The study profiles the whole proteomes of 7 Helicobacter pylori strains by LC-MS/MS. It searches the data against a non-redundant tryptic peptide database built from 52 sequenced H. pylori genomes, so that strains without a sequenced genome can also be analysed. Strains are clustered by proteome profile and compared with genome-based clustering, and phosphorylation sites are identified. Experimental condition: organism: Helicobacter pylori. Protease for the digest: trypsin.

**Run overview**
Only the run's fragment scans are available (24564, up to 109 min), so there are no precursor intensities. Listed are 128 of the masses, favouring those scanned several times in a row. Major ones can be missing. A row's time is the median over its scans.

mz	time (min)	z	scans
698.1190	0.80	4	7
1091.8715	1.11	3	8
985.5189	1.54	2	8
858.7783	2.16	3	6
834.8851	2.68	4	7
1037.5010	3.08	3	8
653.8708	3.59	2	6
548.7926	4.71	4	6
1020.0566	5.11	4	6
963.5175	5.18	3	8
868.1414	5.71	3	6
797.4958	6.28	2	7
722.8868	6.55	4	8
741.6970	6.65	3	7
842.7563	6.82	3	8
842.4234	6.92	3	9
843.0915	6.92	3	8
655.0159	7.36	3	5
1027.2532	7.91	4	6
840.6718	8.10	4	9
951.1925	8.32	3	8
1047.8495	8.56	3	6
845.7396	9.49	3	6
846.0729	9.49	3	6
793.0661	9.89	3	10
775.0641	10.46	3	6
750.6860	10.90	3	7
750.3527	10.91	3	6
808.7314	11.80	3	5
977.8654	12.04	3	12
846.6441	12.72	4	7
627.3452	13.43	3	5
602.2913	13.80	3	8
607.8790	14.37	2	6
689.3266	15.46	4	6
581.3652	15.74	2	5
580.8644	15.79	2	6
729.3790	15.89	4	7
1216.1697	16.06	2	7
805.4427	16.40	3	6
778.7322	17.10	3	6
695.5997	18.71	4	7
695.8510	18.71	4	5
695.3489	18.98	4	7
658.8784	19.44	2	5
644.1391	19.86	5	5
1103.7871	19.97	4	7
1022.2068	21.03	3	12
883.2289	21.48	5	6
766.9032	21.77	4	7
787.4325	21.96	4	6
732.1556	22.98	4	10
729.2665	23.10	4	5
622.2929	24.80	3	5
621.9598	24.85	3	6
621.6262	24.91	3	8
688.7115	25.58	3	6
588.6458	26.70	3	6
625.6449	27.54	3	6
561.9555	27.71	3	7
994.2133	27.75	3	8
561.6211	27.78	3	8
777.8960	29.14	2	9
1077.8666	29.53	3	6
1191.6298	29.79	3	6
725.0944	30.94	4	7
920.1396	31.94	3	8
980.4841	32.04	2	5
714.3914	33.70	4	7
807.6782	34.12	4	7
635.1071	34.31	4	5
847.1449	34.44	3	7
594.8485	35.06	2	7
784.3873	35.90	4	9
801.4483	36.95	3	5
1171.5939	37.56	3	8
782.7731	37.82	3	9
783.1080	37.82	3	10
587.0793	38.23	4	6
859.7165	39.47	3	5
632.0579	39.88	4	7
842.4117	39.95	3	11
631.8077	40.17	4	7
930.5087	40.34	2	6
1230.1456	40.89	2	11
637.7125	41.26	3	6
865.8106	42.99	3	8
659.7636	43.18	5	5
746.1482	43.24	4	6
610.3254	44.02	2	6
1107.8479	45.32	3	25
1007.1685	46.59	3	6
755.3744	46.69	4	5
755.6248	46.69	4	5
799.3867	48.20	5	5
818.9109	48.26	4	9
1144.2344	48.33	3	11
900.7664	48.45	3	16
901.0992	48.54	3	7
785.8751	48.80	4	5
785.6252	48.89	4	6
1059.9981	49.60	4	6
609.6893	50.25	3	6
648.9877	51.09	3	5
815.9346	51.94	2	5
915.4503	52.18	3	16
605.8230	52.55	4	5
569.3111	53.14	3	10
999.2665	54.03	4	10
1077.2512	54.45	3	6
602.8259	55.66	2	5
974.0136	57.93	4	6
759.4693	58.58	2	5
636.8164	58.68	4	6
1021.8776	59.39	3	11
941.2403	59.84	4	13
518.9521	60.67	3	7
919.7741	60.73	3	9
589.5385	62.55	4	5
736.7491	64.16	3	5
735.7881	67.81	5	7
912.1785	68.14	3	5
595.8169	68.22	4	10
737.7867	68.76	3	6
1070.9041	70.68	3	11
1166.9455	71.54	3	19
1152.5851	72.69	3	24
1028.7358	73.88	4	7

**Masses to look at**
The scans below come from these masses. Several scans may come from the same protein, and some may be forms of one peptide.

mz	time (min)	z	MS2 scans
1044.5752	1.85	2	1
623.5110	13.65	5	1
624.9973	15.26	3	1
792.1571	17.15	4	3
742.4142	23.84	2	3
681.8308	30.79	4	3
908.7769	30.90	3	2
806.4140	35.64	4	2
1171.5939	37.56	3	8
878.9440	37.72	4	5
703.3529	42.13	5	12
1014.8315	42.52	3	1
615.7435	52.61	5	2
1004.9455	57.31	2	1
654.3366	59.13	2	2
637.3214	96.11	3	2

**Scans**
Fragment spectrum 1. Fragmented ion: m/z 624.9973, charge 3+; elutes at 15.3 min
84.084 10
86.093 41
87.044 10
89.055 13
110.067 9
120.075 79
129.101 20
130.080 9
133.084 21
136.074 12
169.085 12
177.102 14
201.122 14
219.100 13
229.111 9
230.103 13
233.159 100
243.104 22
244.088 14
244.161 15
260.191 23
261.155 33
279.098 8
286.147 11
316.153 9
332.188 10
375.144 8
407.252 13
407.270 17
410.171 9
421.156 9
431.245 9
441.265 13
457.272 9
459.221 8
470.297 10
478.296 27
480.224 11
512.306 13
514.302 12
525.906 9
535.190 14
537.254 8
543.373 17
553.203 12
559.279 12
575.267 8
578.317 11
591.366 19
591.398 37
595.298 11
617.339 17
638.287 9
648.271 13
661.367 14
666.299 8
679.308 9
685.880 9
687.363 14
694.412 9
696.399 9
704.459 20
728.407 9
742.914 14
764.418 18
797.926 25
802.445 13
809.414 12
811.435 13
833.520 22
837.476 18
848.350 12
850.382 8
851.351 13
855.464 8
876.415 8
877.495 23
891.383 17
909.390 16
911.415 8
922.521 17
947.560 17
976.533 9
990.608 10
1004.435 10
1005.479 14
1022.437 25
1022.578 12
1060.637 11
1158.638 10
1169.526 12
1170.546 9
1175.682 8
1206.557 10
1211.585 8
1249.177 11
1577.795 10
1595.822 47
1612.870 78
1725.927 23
Putative IDs:
1. FLENGHDLNELLAFIK (99%)
From: 3-deoxy-D-manno-octulosonic acid transferase (B0X56_00570, A0ABD6QZ36)
Assigned peaks:
y14-17	1595.822
y5	591.398
y4	478.296
y14-18^2	797.926
y15	1725.927
y7	833.520
y6	704.459
y8	947.560
y3	407.270
b10	1169.526
y9	1060.637
y10-17	1158.638
y10	1175.682

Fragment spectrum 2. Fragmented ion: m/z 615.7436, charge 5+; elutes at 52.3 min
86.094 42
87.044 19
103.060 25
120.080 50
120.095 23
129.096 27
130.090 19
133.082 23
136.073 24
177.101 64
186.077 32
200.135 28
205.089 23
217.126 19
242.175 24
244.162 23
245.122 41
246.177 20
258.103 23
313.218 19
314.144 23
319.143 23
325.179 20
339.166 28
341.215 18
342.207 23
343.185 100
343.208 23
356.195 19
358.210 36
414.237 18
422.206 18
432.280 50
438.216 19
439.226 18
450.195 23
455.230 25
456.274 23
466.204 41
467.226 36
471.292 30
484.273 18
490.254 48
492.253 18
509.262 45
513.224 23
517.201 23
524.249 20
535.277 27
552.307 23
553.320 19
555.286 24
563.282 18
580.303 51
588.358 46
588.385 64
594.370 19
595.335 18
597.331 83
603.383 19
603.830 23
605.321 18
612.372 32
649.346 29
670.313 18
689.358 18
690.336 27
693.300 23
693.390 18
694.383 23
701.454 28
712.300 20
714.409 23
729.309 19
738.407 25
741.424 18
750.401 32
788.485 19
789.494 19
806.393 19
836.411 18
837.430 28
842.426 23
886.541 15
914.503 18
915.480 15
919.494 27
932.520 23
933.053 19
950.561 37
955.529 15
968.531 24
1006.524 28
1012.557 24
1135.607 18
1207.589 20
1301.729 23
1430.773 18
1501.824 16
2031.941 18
Putative IDs:
1. ANALNLIGFNFPFIIKPSNAGSSLGVSVVK (90%)
From: D-alanine--D-alanine ligase (ddl, A0ABD7CEV4)
Assigned peaks:
b6	597.331
b6-17	580.303
imm(F)	120.080
y4	432.280
imm(L/I)	86.094
y19^2	950.561
b5-17	467.226
b8-17	750.401
y7	701.454
y14	1301.729
y2	246.177
y8+i	789.494
y8	788.485
b7-17	693.390
b22-17^2	1135.607
b9	914.503

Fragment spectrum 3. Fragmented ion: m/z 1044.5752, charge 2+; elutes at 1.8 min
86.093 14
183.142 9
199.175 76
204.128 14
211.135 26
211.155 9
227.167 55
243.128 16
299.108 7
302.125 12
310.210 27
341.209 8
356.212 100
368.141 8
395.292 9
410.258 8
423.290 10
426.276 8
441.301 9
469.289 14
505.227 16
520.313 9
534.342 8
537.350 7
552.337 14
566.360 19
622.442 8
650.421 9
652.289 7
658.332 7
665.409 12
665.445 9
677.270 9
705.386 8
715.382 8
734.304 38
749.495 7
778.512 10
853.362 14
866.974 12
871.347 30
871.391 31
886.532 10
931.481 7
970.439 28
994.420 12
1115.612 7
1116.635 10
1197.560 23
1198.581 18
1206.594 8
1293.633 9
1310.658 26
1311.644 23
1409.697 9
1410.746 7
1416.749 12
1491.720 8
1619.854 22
Putative IDs:
1. IIELPLVINLVHGGDGEDGK (99%)
From: D-alanine--D-alanine ligase (ddl, A0ABD7CEV4)
Assigned peaks:
b3	356.212
y8	734.304
y9	871.347
y10	970.439
y13	1310.658
y12	1197.560
y16	1619.854
b5	566.360
y5	505.227
y9-18	853.362
y17^2	866.974
b7	778.512
y7	677.270
y13-17	1293.633
y14	1409.697
y18^2	931.481

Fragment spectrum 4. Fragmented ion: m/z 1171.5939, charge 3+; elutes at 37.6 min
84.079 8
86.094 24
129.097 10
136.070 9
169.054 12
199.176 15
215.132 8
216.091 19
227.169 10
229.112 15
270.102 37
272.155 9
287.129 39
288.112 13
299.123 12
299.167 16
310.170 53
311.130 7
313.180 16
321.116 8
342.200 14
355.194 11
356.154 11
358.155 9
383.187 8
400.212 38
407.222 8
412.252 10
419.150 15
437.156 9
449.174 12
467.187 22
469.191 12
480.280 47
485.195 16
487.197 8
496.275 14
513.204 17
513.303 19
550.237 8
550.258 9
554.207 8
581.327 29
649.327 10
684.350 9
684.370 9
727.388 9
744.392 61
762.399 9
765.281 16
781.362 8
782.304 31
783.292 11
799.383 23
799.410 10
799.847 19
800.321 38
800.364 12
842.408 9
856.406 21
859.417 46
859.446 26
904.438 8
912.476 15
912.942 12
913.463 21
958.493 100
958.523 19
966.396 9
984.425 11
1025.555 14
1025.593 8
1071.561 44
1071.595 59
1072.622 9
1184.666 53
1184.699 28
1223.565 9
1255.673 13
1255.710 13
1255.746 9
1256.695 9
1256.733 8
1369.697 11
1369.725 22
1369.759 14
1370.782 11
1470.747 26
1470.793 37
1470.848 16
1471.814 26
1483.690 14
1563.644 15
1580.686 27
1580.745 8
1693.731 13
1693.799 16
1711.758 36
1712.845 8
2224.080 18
Putative IDs:
1. YDAILEKQGSHIDISQMGIDNLIVDEAHLFK (40%)
2. YDALLEKQGSHIDISQMGIDNLIVDEAHLFK (15%)
From: a variant or close relative of Adenine specific DNA methyltransferase (NCTC13094_01124, A0A377RZD7), if the peptide is right
Assigned peaks for the first candidate:
y8	958.493
y6	744.392
y9	1071.595
y10	1184.666
y7	859.417
b13	1470.747
imm(L/I)	86.094
y16-17^2	913.463
internal-IDI	342.200
y7-17	842.408
y6-17	727.388

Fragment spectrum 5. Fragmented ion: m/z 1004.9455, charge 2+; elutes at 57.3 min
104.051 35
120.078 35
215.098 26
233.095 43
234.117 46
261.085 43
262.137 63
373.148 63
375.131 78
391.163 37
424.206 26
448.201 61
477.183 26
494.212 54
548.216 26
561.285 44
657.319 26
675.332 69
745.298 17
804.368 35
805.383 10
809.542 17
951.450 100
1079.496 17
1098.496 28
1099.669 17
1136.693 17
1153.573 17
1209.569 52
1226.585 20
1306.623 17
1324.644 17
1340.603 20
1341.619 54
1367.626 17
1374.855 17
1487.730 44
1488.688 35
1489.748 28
Putative IDs:
1. MENFFNQFFENIGEDK (99%)
From: a variant or close relative of GTP cyclohydrolase 1 (folE, P56462)
Assigned peaks:
y8	951.450
b3	375.131
y6	675.332
y2	262.137
y4	448.201
y5	561.285
a2	233.095
b2	261.085
y7	804.368
imm(M)	104.051
imm(F)	120.078
y9	1098.496
y6-18	657.319
y10	1226.585
y11	1340.603

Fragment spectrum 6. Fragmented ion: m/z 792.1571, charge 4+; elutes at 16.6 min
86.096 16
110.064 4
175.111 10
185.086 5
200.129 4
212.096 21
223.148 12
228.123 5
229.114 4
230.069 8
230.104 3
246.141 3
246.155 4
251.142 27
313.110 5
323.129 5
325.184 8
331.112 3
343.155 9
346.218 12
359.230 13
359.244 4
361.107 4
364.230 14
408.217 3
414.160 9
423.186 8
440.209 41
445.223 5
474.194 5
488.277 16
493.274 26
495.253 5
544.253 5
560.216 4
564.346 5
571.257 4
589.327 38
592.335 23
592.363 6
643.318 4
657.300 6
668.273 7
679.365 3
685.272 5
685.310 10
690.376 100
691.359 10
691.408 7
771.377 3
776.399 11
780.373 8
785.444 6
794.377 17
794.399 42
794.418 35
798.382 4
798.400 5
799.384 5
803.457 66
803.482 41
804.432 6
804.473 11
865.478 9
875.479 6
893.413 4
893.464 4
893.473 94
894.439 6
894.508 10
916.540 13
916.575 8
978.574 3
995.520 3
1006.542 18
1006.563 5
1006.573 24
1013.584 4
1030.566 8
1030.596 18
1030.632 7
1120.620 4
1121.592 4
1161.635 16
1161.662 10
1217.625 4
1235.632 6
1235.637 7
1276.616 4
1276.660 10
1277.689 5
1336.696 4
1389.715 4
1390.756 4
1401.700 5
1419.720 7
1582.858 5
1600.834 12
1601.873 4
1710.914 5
Putative IDs:
1. HLIEVSDVINDTTQPNLDMNLLTTEIAR (99%)
From: Penicillin-binding protein activator LpoB (lpoB, A0AB37UYN0)
Assigned peaks:
y6	690.376
b8	893.473
y7	803.457
b7	794.399
y5	589.327
b4	493.274
b5	592.335
y9	1030.596
y4	488.277
y10	1161.635
imm(L/I)	86.096
b3	364.230
y8	916.540
y14	1600.834
b3-18	346.218
b7-18	776.399
y11	1276.660
a8	865.478
internal-PNL	325.184
b13-18	1419.720
y7-18	785.444
b8-18	875.479
b11	1235.632
a5	564.346
y15-18	1710.914
y25^2	1401.700
b9	1006.563
b10	1120.620
internal-PNLDM	571.257
b12	1336.696
y3	359.244
y12	1389.715
y2	246.155
b11-18	1217.625
b6	679.365

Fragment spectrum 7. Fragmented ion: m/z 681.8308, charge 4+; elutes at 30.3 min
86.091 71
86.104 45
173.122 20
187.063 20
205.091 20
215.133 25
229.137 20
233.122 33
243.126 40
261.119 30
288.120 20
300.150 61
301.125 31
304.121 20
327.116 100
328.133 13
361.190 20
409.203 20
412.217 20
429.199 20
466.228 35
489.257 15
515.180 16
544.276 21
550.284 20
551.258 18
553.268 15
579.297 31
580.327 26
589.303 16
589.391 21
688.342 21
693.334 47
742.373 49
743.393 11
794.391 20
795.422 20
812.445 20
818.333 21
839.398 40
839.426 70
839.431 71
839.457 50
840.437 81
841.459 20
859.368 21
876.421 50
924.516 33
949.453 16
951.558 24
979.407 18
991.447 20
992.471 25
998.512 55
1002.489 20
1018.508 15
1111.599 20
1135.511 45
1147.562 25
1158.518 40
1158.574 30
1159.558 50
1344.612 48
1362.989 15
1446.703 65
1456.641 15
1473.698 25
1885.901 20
Putative IDs:
1. DAIEWC[+57.0215]GFRPLTPNDIPYLGFDK (90%)
From: FAD-binding oxidoreductase (HG562_04740, A0AAE7PF12)
Assigned peaks:
y7	839.431
b12	1446.703
b3	300.150
y6	742.373
b9	1135.511
y4	466.228
b20^2	1158.574
y3	409.203
y14^2	795.422
b16	1885.901
b4	429.199
b8	979.407

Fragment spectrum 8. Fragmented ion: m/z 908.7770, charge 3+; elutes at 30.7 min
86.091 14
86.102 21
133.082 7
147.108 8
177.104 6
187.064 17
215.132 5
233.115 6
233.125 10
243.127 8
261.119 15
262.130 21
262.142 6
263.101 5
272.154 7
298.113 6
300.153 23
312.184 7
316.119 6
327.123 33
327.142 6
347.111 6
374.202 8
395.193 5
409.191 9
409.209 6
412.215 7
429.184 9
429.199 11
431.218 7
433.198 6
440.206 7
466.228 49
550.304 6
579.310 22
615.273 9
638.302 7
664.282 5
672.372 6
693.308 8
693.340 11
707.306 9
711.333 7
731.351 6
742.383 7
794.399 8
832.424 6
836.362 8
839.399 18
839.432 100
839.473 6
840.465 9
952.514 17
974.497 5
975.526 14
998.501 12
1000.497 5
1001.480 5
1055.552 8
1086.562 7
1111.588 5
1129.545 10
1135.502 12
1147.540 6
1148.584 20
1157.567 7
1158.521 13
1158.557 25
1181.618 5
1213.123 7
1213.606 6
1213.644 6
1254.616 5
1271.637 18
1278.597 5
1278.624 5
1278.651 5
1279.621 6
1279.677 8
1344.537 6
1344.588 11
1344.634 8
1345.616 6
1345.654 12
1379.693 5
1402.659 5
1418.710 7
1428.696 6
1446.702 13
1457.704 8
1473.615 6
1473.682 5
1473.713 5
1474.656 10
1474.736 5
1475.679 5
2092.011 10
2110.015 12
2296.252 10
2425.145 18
The same neutral mass as scan 7, in a different charge state and at about the same time. Shared peaks include that scan's b4, b9, b12, b20^2, y3, y4, y6 and y7.
Putative IDs:
1. DAIEWC[+57.0215]GFRPLTPNDIPYLGFDK (99%)
From: FAD-binding oxidoreductase (HG562_04740, A0AAE7PF12)
Assigned peaks:
y7	839.432
y4	466.228
b20^2	1158.557
b3	300.153
y5	579.310
y19^2	1148.584
y20	2425.145
y8	952.514
y17^2	975.526
b12	1446.702
b9	1135.502
y18	2110.015
b11	1345.654
b4	429.199
y18-18	2092.011
b5	615.273
y6	742.383
b12-18	1428.696
y2	262.142
y11+i	1279.621
y3	409.209
y11	1278.624
y13-18	1474.736
y12	1379.693

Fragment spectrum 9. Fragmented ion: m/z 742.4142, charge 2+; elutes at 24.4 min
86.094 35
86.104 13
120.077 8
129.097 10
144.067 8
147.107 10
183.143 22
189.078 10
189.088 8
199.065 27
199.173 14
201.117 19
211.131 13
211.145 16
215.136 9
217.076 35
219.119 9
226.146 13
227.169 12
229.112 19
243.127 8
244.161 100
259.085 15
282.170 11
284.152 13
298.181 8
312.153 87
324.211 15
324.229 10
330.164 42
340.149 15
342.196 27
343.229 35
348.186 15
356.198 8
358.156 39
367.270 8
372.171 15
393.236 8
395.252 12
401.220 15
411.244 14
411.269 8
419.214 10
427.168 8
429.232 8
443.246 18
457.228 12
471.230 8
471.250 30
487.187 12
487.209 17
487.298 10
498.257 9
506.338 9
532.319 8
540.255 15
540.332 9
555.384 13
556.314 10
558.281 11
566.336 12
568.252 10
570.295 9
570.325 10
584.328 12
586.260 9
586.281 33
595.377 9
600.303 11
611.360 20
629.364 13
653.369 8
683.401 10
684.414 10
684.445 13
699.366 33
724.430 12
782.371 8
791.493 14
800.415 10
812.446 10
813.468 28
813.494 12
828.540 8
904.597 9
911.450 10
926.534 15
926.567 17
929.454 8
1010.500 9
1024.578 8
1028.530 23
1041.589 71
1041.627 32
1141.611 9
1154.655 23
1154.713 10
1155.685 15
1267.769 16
Putative IDs:
1. DTLLDLEEVIVPK (99%)
From: Potassium channel protein (kch, A0A377RLP7)
Assigned peaks:
y2	244.161
b3-18	312.153
y9	1041.589
b3	330.164
y3	343.229
imm(L/I)	86.094
internal-LDLE	471.250
y7	813.468
b9	1028.530
y10	1154.655
b4	443.246
internal-DLEE	487.209
y8	926.567
y11	1267.769
y6	684.445
y5	555.384
b5	558.281
b8-18	911.450
b7	800.415
b9-18	1010.500
b10	1141.611
a2	189.088
b8	929.454
y9-17	1024.578

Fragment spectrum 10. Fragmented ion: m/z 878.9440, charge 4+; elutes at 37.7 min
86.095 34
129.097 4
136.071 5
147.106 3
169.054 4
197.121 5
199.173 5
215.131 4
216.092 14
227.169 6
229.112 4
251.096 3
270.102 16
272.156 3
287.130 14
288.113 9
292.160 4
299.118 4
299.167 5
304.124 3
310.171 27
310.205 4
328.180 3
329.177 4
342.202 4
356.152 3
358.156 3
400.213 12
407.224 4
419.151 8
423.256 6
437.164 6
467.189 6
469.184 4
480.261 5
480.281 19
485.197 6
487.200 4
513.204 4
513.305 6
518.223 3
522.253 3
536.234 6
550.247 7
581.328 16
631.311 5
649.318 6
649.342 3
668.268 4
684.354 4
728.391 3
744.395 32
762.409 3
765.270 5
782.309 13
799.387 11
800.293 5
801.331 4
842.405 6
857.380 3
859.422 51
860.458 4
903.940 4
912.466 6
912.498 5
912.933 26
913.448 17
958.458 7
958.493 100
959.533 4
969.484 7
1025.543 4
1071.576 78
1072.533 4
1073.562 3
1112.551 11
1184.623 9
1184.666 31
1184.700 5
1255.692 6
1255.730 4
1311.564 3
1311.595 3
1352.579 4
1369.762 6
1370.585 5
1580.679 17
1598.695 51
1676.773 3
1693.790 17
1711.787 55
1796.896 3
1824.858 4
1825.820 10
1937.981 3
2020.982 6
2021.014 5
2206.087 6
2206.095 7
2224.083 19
Putative IDs:
1. YDAILEKQGSHIDISQMGIDNLIVDEAHLFK (40%)
2. YDALLEKQGSHIDISQMGIDNLIVDEAHLFK (15%)
From: a variant or close relative of Adenine specific DNA methyltransferase (NCTC13094_01124, A0A377RZD7), if the peptide is right
Assigned peaks for the first candidate:
y8	958.493
y9	1071.576
y7	859.422
imm(L/I)	86.095
y6	744.395
y10	1184.666
y16-17^2	913.448
y7-17	842.405
internal-IDI	342.202

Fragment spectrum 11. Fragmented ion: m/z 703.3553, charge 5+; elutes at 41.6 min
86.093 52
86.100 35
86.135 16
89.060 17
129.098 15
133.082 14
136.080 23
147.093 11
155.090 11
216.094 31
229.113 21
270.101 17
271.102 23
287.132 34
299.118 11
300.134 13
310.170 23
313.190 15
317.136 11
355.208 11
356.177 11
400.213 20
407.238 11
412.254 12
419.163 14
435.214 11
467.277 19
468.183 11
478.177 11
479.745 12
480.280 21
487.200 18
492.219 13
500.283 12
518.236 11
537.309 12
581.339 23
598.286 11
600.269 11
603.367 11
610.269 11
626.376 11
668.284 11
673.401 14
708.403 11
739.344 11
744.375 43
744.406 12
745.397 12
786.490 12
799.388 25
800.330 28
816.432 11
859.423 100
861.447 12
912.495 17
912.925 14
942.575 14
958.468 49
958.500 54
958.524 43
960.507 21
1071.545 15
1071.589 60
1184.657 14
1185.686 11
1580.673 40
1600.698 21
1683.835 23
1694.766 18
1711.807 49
Putative IDs:
1. YDAILEKQGSHIDISQMGIDNLIVDEAHLFK (40%)
2. YDALLEKQGSHIDISQMGIDNLIVDEAHLFK (15%)
From: a variant or close relative of Adenine specific DNA methyltransferase (NCTC13094_01124, A0A377RZD7), if the peptide is right
Assigned peaks for the first candidate:
y7	859.423
y9	1071.589
y8	958.500
b30^2	1683.835
y10	1184.657
y8^2	479.745
y6	744.406

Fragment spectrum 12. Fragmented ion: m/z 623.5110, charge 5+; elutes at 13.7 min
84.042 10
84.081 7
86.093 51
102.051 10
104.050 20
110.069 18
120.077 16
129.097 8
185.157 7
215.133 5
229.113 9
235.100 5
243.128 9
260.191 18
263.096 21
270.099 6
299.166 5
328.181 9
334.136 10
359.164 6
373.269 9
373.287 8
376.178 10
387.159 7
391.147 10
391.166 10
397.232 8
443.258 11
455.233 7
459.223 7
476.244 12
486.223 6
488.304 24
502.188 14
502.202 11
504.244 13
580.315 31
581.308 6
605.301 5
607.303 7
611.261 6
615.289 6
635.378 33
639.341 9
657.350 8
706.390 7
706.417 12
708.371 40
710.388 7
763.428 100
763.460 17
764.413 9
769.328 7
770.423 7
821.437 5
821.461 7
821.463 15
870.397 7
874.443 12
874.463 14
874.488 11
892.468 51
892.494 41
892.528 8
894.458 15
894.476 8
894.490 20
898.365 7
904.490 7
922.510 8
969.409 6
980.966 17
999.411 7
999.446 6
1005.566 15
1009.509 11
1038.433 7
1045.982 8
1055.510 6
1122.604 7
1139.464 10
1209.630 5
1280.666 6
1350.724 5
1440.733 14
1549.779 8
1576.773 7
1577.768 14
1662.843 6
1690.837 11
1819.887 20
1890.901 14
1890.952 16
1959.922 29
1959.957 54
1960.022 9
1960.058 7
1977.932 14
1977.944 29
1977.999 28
Putative IDs:
1. KGVSAHQITTGEAC[+57.0215]HLEASMIEGAFDLLK (99%)
From: Hydrogenase/urease maturation factor HypB (hypB, O25560)
Assigned peaks:
y7	763.428
y8	892.468
b7	708.371
y5	635.378
b6	580.315
b19-18	1959.922
b19	1977.944
y4	488.304
imm(M)	104.050
b17	1819.887
imm(H)	110.069
b19-17^2	980.966
b8	821.463
y9	1005.566
y8-18	874.463
b15	1577.768
b18	1890.901
y6	706.417
b5	443.258
b16	1690.837
y19^2	1045.982
b9	922.510
y3	373.287
imm(K-17)	84.081
b17^3	607.303
b9-18	904.490
a16	1662.843
b13	1280.666
b12	1209.630

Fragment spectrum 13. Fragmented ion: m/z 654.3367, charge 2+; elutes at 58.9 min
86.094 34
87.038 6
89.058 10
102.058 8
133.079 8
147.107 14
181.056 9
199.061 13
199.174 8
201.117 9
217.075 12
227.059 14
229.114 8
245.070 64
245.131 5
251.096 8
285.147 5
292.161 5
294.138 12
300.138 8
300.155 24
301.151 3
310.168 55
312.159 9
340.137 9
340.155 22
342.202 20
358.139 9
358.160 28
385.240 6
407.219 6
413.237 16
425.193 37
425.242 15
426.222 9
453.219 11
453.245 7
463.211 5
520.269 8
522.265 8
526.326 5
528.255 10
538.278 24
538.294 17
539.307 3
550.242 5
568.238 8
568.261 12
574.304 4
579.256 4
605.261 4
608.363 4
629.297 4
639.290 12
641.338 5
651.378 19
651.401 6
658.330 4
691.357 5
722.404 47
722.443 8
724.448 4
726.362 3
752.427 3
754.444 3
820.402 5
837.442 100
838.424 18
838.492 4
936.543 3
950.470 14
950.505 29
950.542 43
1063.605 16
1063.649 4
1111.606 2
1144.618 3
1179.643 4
Putative IDs:
1. EDLLDALLDYK (99%)
From: 3-deoxy-D-manno-octulosonic acid transferase (B0X56_00570, A0ABD6QZ36)
Assigned peaks:
y7	837.442
y6	722.404
imm(L/I)	86.094
y8	950.505
b3	358.160
internal-LDA	300.155
b3-18	340.155
internal-DLL	342.202
y5	651.378
y4	538.294
internal-LLDA	413.237
y9	1063.605
b5-18	568.261
b6-18	639.290
y4-18	520.269
y7-17	820.402

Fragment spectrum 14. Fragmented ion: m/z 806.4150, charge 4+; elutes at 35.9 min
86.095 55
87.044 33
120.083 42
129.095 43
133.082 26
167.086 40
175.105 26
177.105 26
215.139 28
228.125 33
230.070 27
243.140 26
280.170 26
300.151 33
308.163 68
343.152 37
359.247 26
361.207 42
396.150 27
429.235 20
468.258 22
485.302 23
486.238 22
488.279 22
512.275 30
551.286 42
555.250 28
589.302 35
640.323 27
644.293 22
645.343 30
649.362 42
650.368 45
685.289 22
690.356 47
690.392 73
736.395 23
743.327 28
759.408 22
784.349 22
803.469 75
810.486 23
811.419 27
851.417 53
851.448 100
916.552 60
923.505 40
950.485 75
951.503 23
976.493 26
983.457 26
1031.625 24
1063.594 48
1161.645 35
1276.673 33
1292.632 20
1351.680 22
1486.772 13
Compared with scan 6, this peptide measures about 57.03 Da heavier. Shared peaks include that scan's y3, y4, y6, y7, y8, y10 and y11. Moved by the same mass: scan 6's b5 to 649.362, b6 to 736.395, b7 to 851.417, b8 to 950.485, b9 to 1063.594.
Putative IDs:
1. [+57.0215]-HLIEVSDVINDTTQPNLDMNLLTTEIAR (55%)
2. H[+57.0215]LIEVSDVINDTTQPNLDMNLLTTEIAR (15%)
From: Penicillin-binding protein activator LpoB (lpoB, A0AB37UYN0), if the peptide is right
Assigned peaks for the first candidate:
y7	803.469
b8	950.485
y6	690.392
y8	916.552
imm(L/I)	86.095
b7	851.417
b9	1063.594
b5	649.362
y10	1161.645
y11	1276.673
y3	359.247
b6	736.395
y4	488.279
internal-IEVS	429.235
b11	1292.632
y13-17	1486.772

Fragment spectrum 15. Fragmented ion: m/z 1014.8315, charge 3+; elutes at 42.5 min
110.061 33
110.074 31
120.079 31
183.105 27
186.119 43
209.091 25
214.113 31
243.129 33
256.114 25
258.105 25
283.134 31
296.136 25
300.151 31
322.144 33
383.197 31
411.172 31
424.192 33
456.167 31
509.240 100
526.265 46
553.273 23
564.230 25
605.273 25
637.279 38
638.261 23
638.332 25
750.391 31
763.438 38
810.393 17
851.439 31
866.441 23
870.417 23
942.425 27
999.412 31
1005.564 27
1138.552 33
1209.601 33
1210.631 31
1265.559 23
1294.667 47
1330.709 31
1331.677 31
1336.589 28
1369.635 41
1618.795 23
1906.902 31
Putative IDs:
1. [+57.0215]-GVSAHQITTGEAC[+57.0215]HLEASMIEGAFDLLK (20%)
2. GVSAH[+57.0215]QITTGEAC[+57.0215]HLEASMIEGAFDLLK (15%)
From: Hydrogenase/urease maturation factor HypB (hypB, O25560), if the peptide is right
Assigned peaks for the first candidate:
b5	509.240
y12	1294.667
b13	1369.635
y7	763.438
internal-SAHQ	424.192
b11	1138.552
b12	1209.601
b8	851.439
b18	1906.902
imm(H)	110.074
imm(F)	120.079
b7	750.391
y9	1005.564
internal-SAH	296.136
b15^2	810.393

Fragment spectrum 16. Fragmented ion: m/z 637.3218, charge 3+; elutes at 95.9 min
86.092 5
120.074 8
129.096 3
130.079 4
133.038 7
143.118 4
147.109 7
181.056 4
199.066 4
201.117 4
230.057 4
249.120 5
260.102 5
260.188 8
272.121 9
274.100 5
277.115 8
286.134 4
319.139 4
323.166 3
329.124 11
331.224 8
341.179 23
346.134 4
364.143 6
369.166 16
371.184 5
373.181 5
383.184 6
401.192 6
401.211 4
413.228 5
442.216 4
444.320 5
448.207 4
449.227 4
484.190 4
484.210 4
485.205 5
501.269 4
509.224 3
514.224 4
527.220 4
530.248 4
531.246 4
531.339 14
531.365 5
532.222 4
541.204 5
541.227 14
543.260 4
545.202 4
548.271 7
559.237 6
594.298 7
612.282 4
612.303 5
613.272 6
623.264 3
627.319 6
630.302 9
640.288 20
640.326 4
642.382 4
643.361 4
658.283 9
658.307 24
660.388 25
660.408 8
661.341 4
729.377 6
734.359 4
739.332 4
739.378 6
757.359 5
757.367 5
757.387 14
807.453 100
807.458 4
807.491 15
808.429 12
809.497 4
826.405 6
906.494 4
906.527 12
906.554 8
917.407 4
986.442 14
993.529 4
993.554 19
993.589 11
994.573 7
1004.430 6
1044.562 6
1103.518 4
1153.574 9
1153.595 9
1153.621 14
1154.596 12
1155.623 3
Putative IDs:
1. ESGIDGVVC[+57.0215]SVFESLAIK (99%)
From: Orotidine 5'-phosphate decarboxylase (pyrF, P56155)
Assigned peaks:
y6	660.388
b7	658.307
b7-18	640.288
y9	993.554
b6-18	541.227
b10-18	986.442
y10+i	1154.596
y8	906.527
y10	1153.595
b10	1004.430
a8	729.377
b6	559.237
b3	274.100
b8	757.367
y4	444.320
y7	807.458
b5-18	484.210
b11	1103.518
y6-17	643.361
y6-18	642.382
b9	917.407

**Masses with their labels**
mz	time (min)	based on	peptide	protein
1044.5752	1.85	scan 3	IIELPLVINLVHGGDGEDGK	ddl
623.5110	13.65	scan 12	KGVSAHQITTGEAC[+57.0215]HLEASMIEGAFDLLK	hypB
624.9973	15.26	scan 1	FLENGHDLNELLAFIK	3-deoxy-D-manno-octulosonic acid transferase (A0ABD6QZ36)
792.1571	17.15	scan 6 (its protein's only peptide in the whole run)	HLIEVSDVINDTTQPNLDMNLLTTEIAR	lpoB (rests on one peptide)
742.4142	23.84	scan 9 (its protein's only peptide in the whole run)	DTLLDLEEVIVPK	kch (rests on one peptide)
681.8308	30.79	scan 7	DAIEWC[+57.0215]GFRPLTPNDIPYLGFDK	FAD-binding oxidoreductase (A0AAE7PF12)
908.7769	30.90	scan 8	DAIEWC[+57.0215]GFRPLTPNDIPYLGFDK	FAD-binding oxidoreductase (A0AAE7PF12)
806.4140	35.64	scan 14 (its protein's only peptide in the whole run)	[+57.0215]-HLIEVSDVINDTTQPNLDMNLLTTEIAR (uncertain)	lpoB, if the peptide is right (rests on one peptide)
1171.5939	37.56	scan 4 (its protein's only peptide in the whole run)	YDAILEKQGSHIDISQMGIDNLIVDEAHLFK (only a guess)	a variant or close relative of Adenine specific DNA methyltransferase (A0A377RZD7), if the peptide is right (rests on one peptide)
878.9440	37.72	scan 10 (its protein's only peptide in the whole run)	YDAILEKQGSHIDISQMGIDNLIVDEAHLFK (only a guess)	a variant or close relative of Adenine specific DNA methyltransferase (A0A377RZD7), if the peptide is right (rests on one peptide)
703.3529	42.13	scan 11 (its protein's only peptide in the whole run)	YDAILEKQGSHIDISQMGIDNLIVDEAHLFK (only a guess)	a variant or close relative of Adenine specific DNA methyltransferase (A0A377RZD7), if the peptide is right (rests on one peptide)
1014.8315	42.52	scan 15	[+57.0215]-GVSAHQITTGEAC[+57.0215]HLEASMIEGAFDLLK (only a guess)	hypB, if the peptide is right
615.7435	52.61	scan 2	ANALNLIGFNFPFIIKPSNAGSSLGVSVVK	ddl
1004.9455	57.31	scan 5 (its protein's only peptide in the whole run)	MENFFNQFFENIGEDK	a variant or close relative of folE (rests on one peptide)
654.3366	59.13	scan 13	EDLLDALLDYK	3-deoxy-D-manno-octulosonic acid transferase (A0ABD6QZ36)
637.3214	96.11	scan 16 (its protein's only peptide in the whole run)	ESGIDGVVC[+57.0215]SVFESLAIK	pyrF (rests on one peptide)

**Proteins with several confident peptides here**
- Scans 1 and 13: 2 peptides of 3-deoxy-D-manno-octulosonic acid transferase (B0X56_00570, A0ABD6QZ36). These scans cover residues 360-370 and 377-392 of its 393 residues.
- Scans 2 and 3: 2 peptides of D-alanine--D-alanine ligase (ddl, A0ABD7CEV4). These scans cover residues 85-104 and 156-185 of its 347 residues.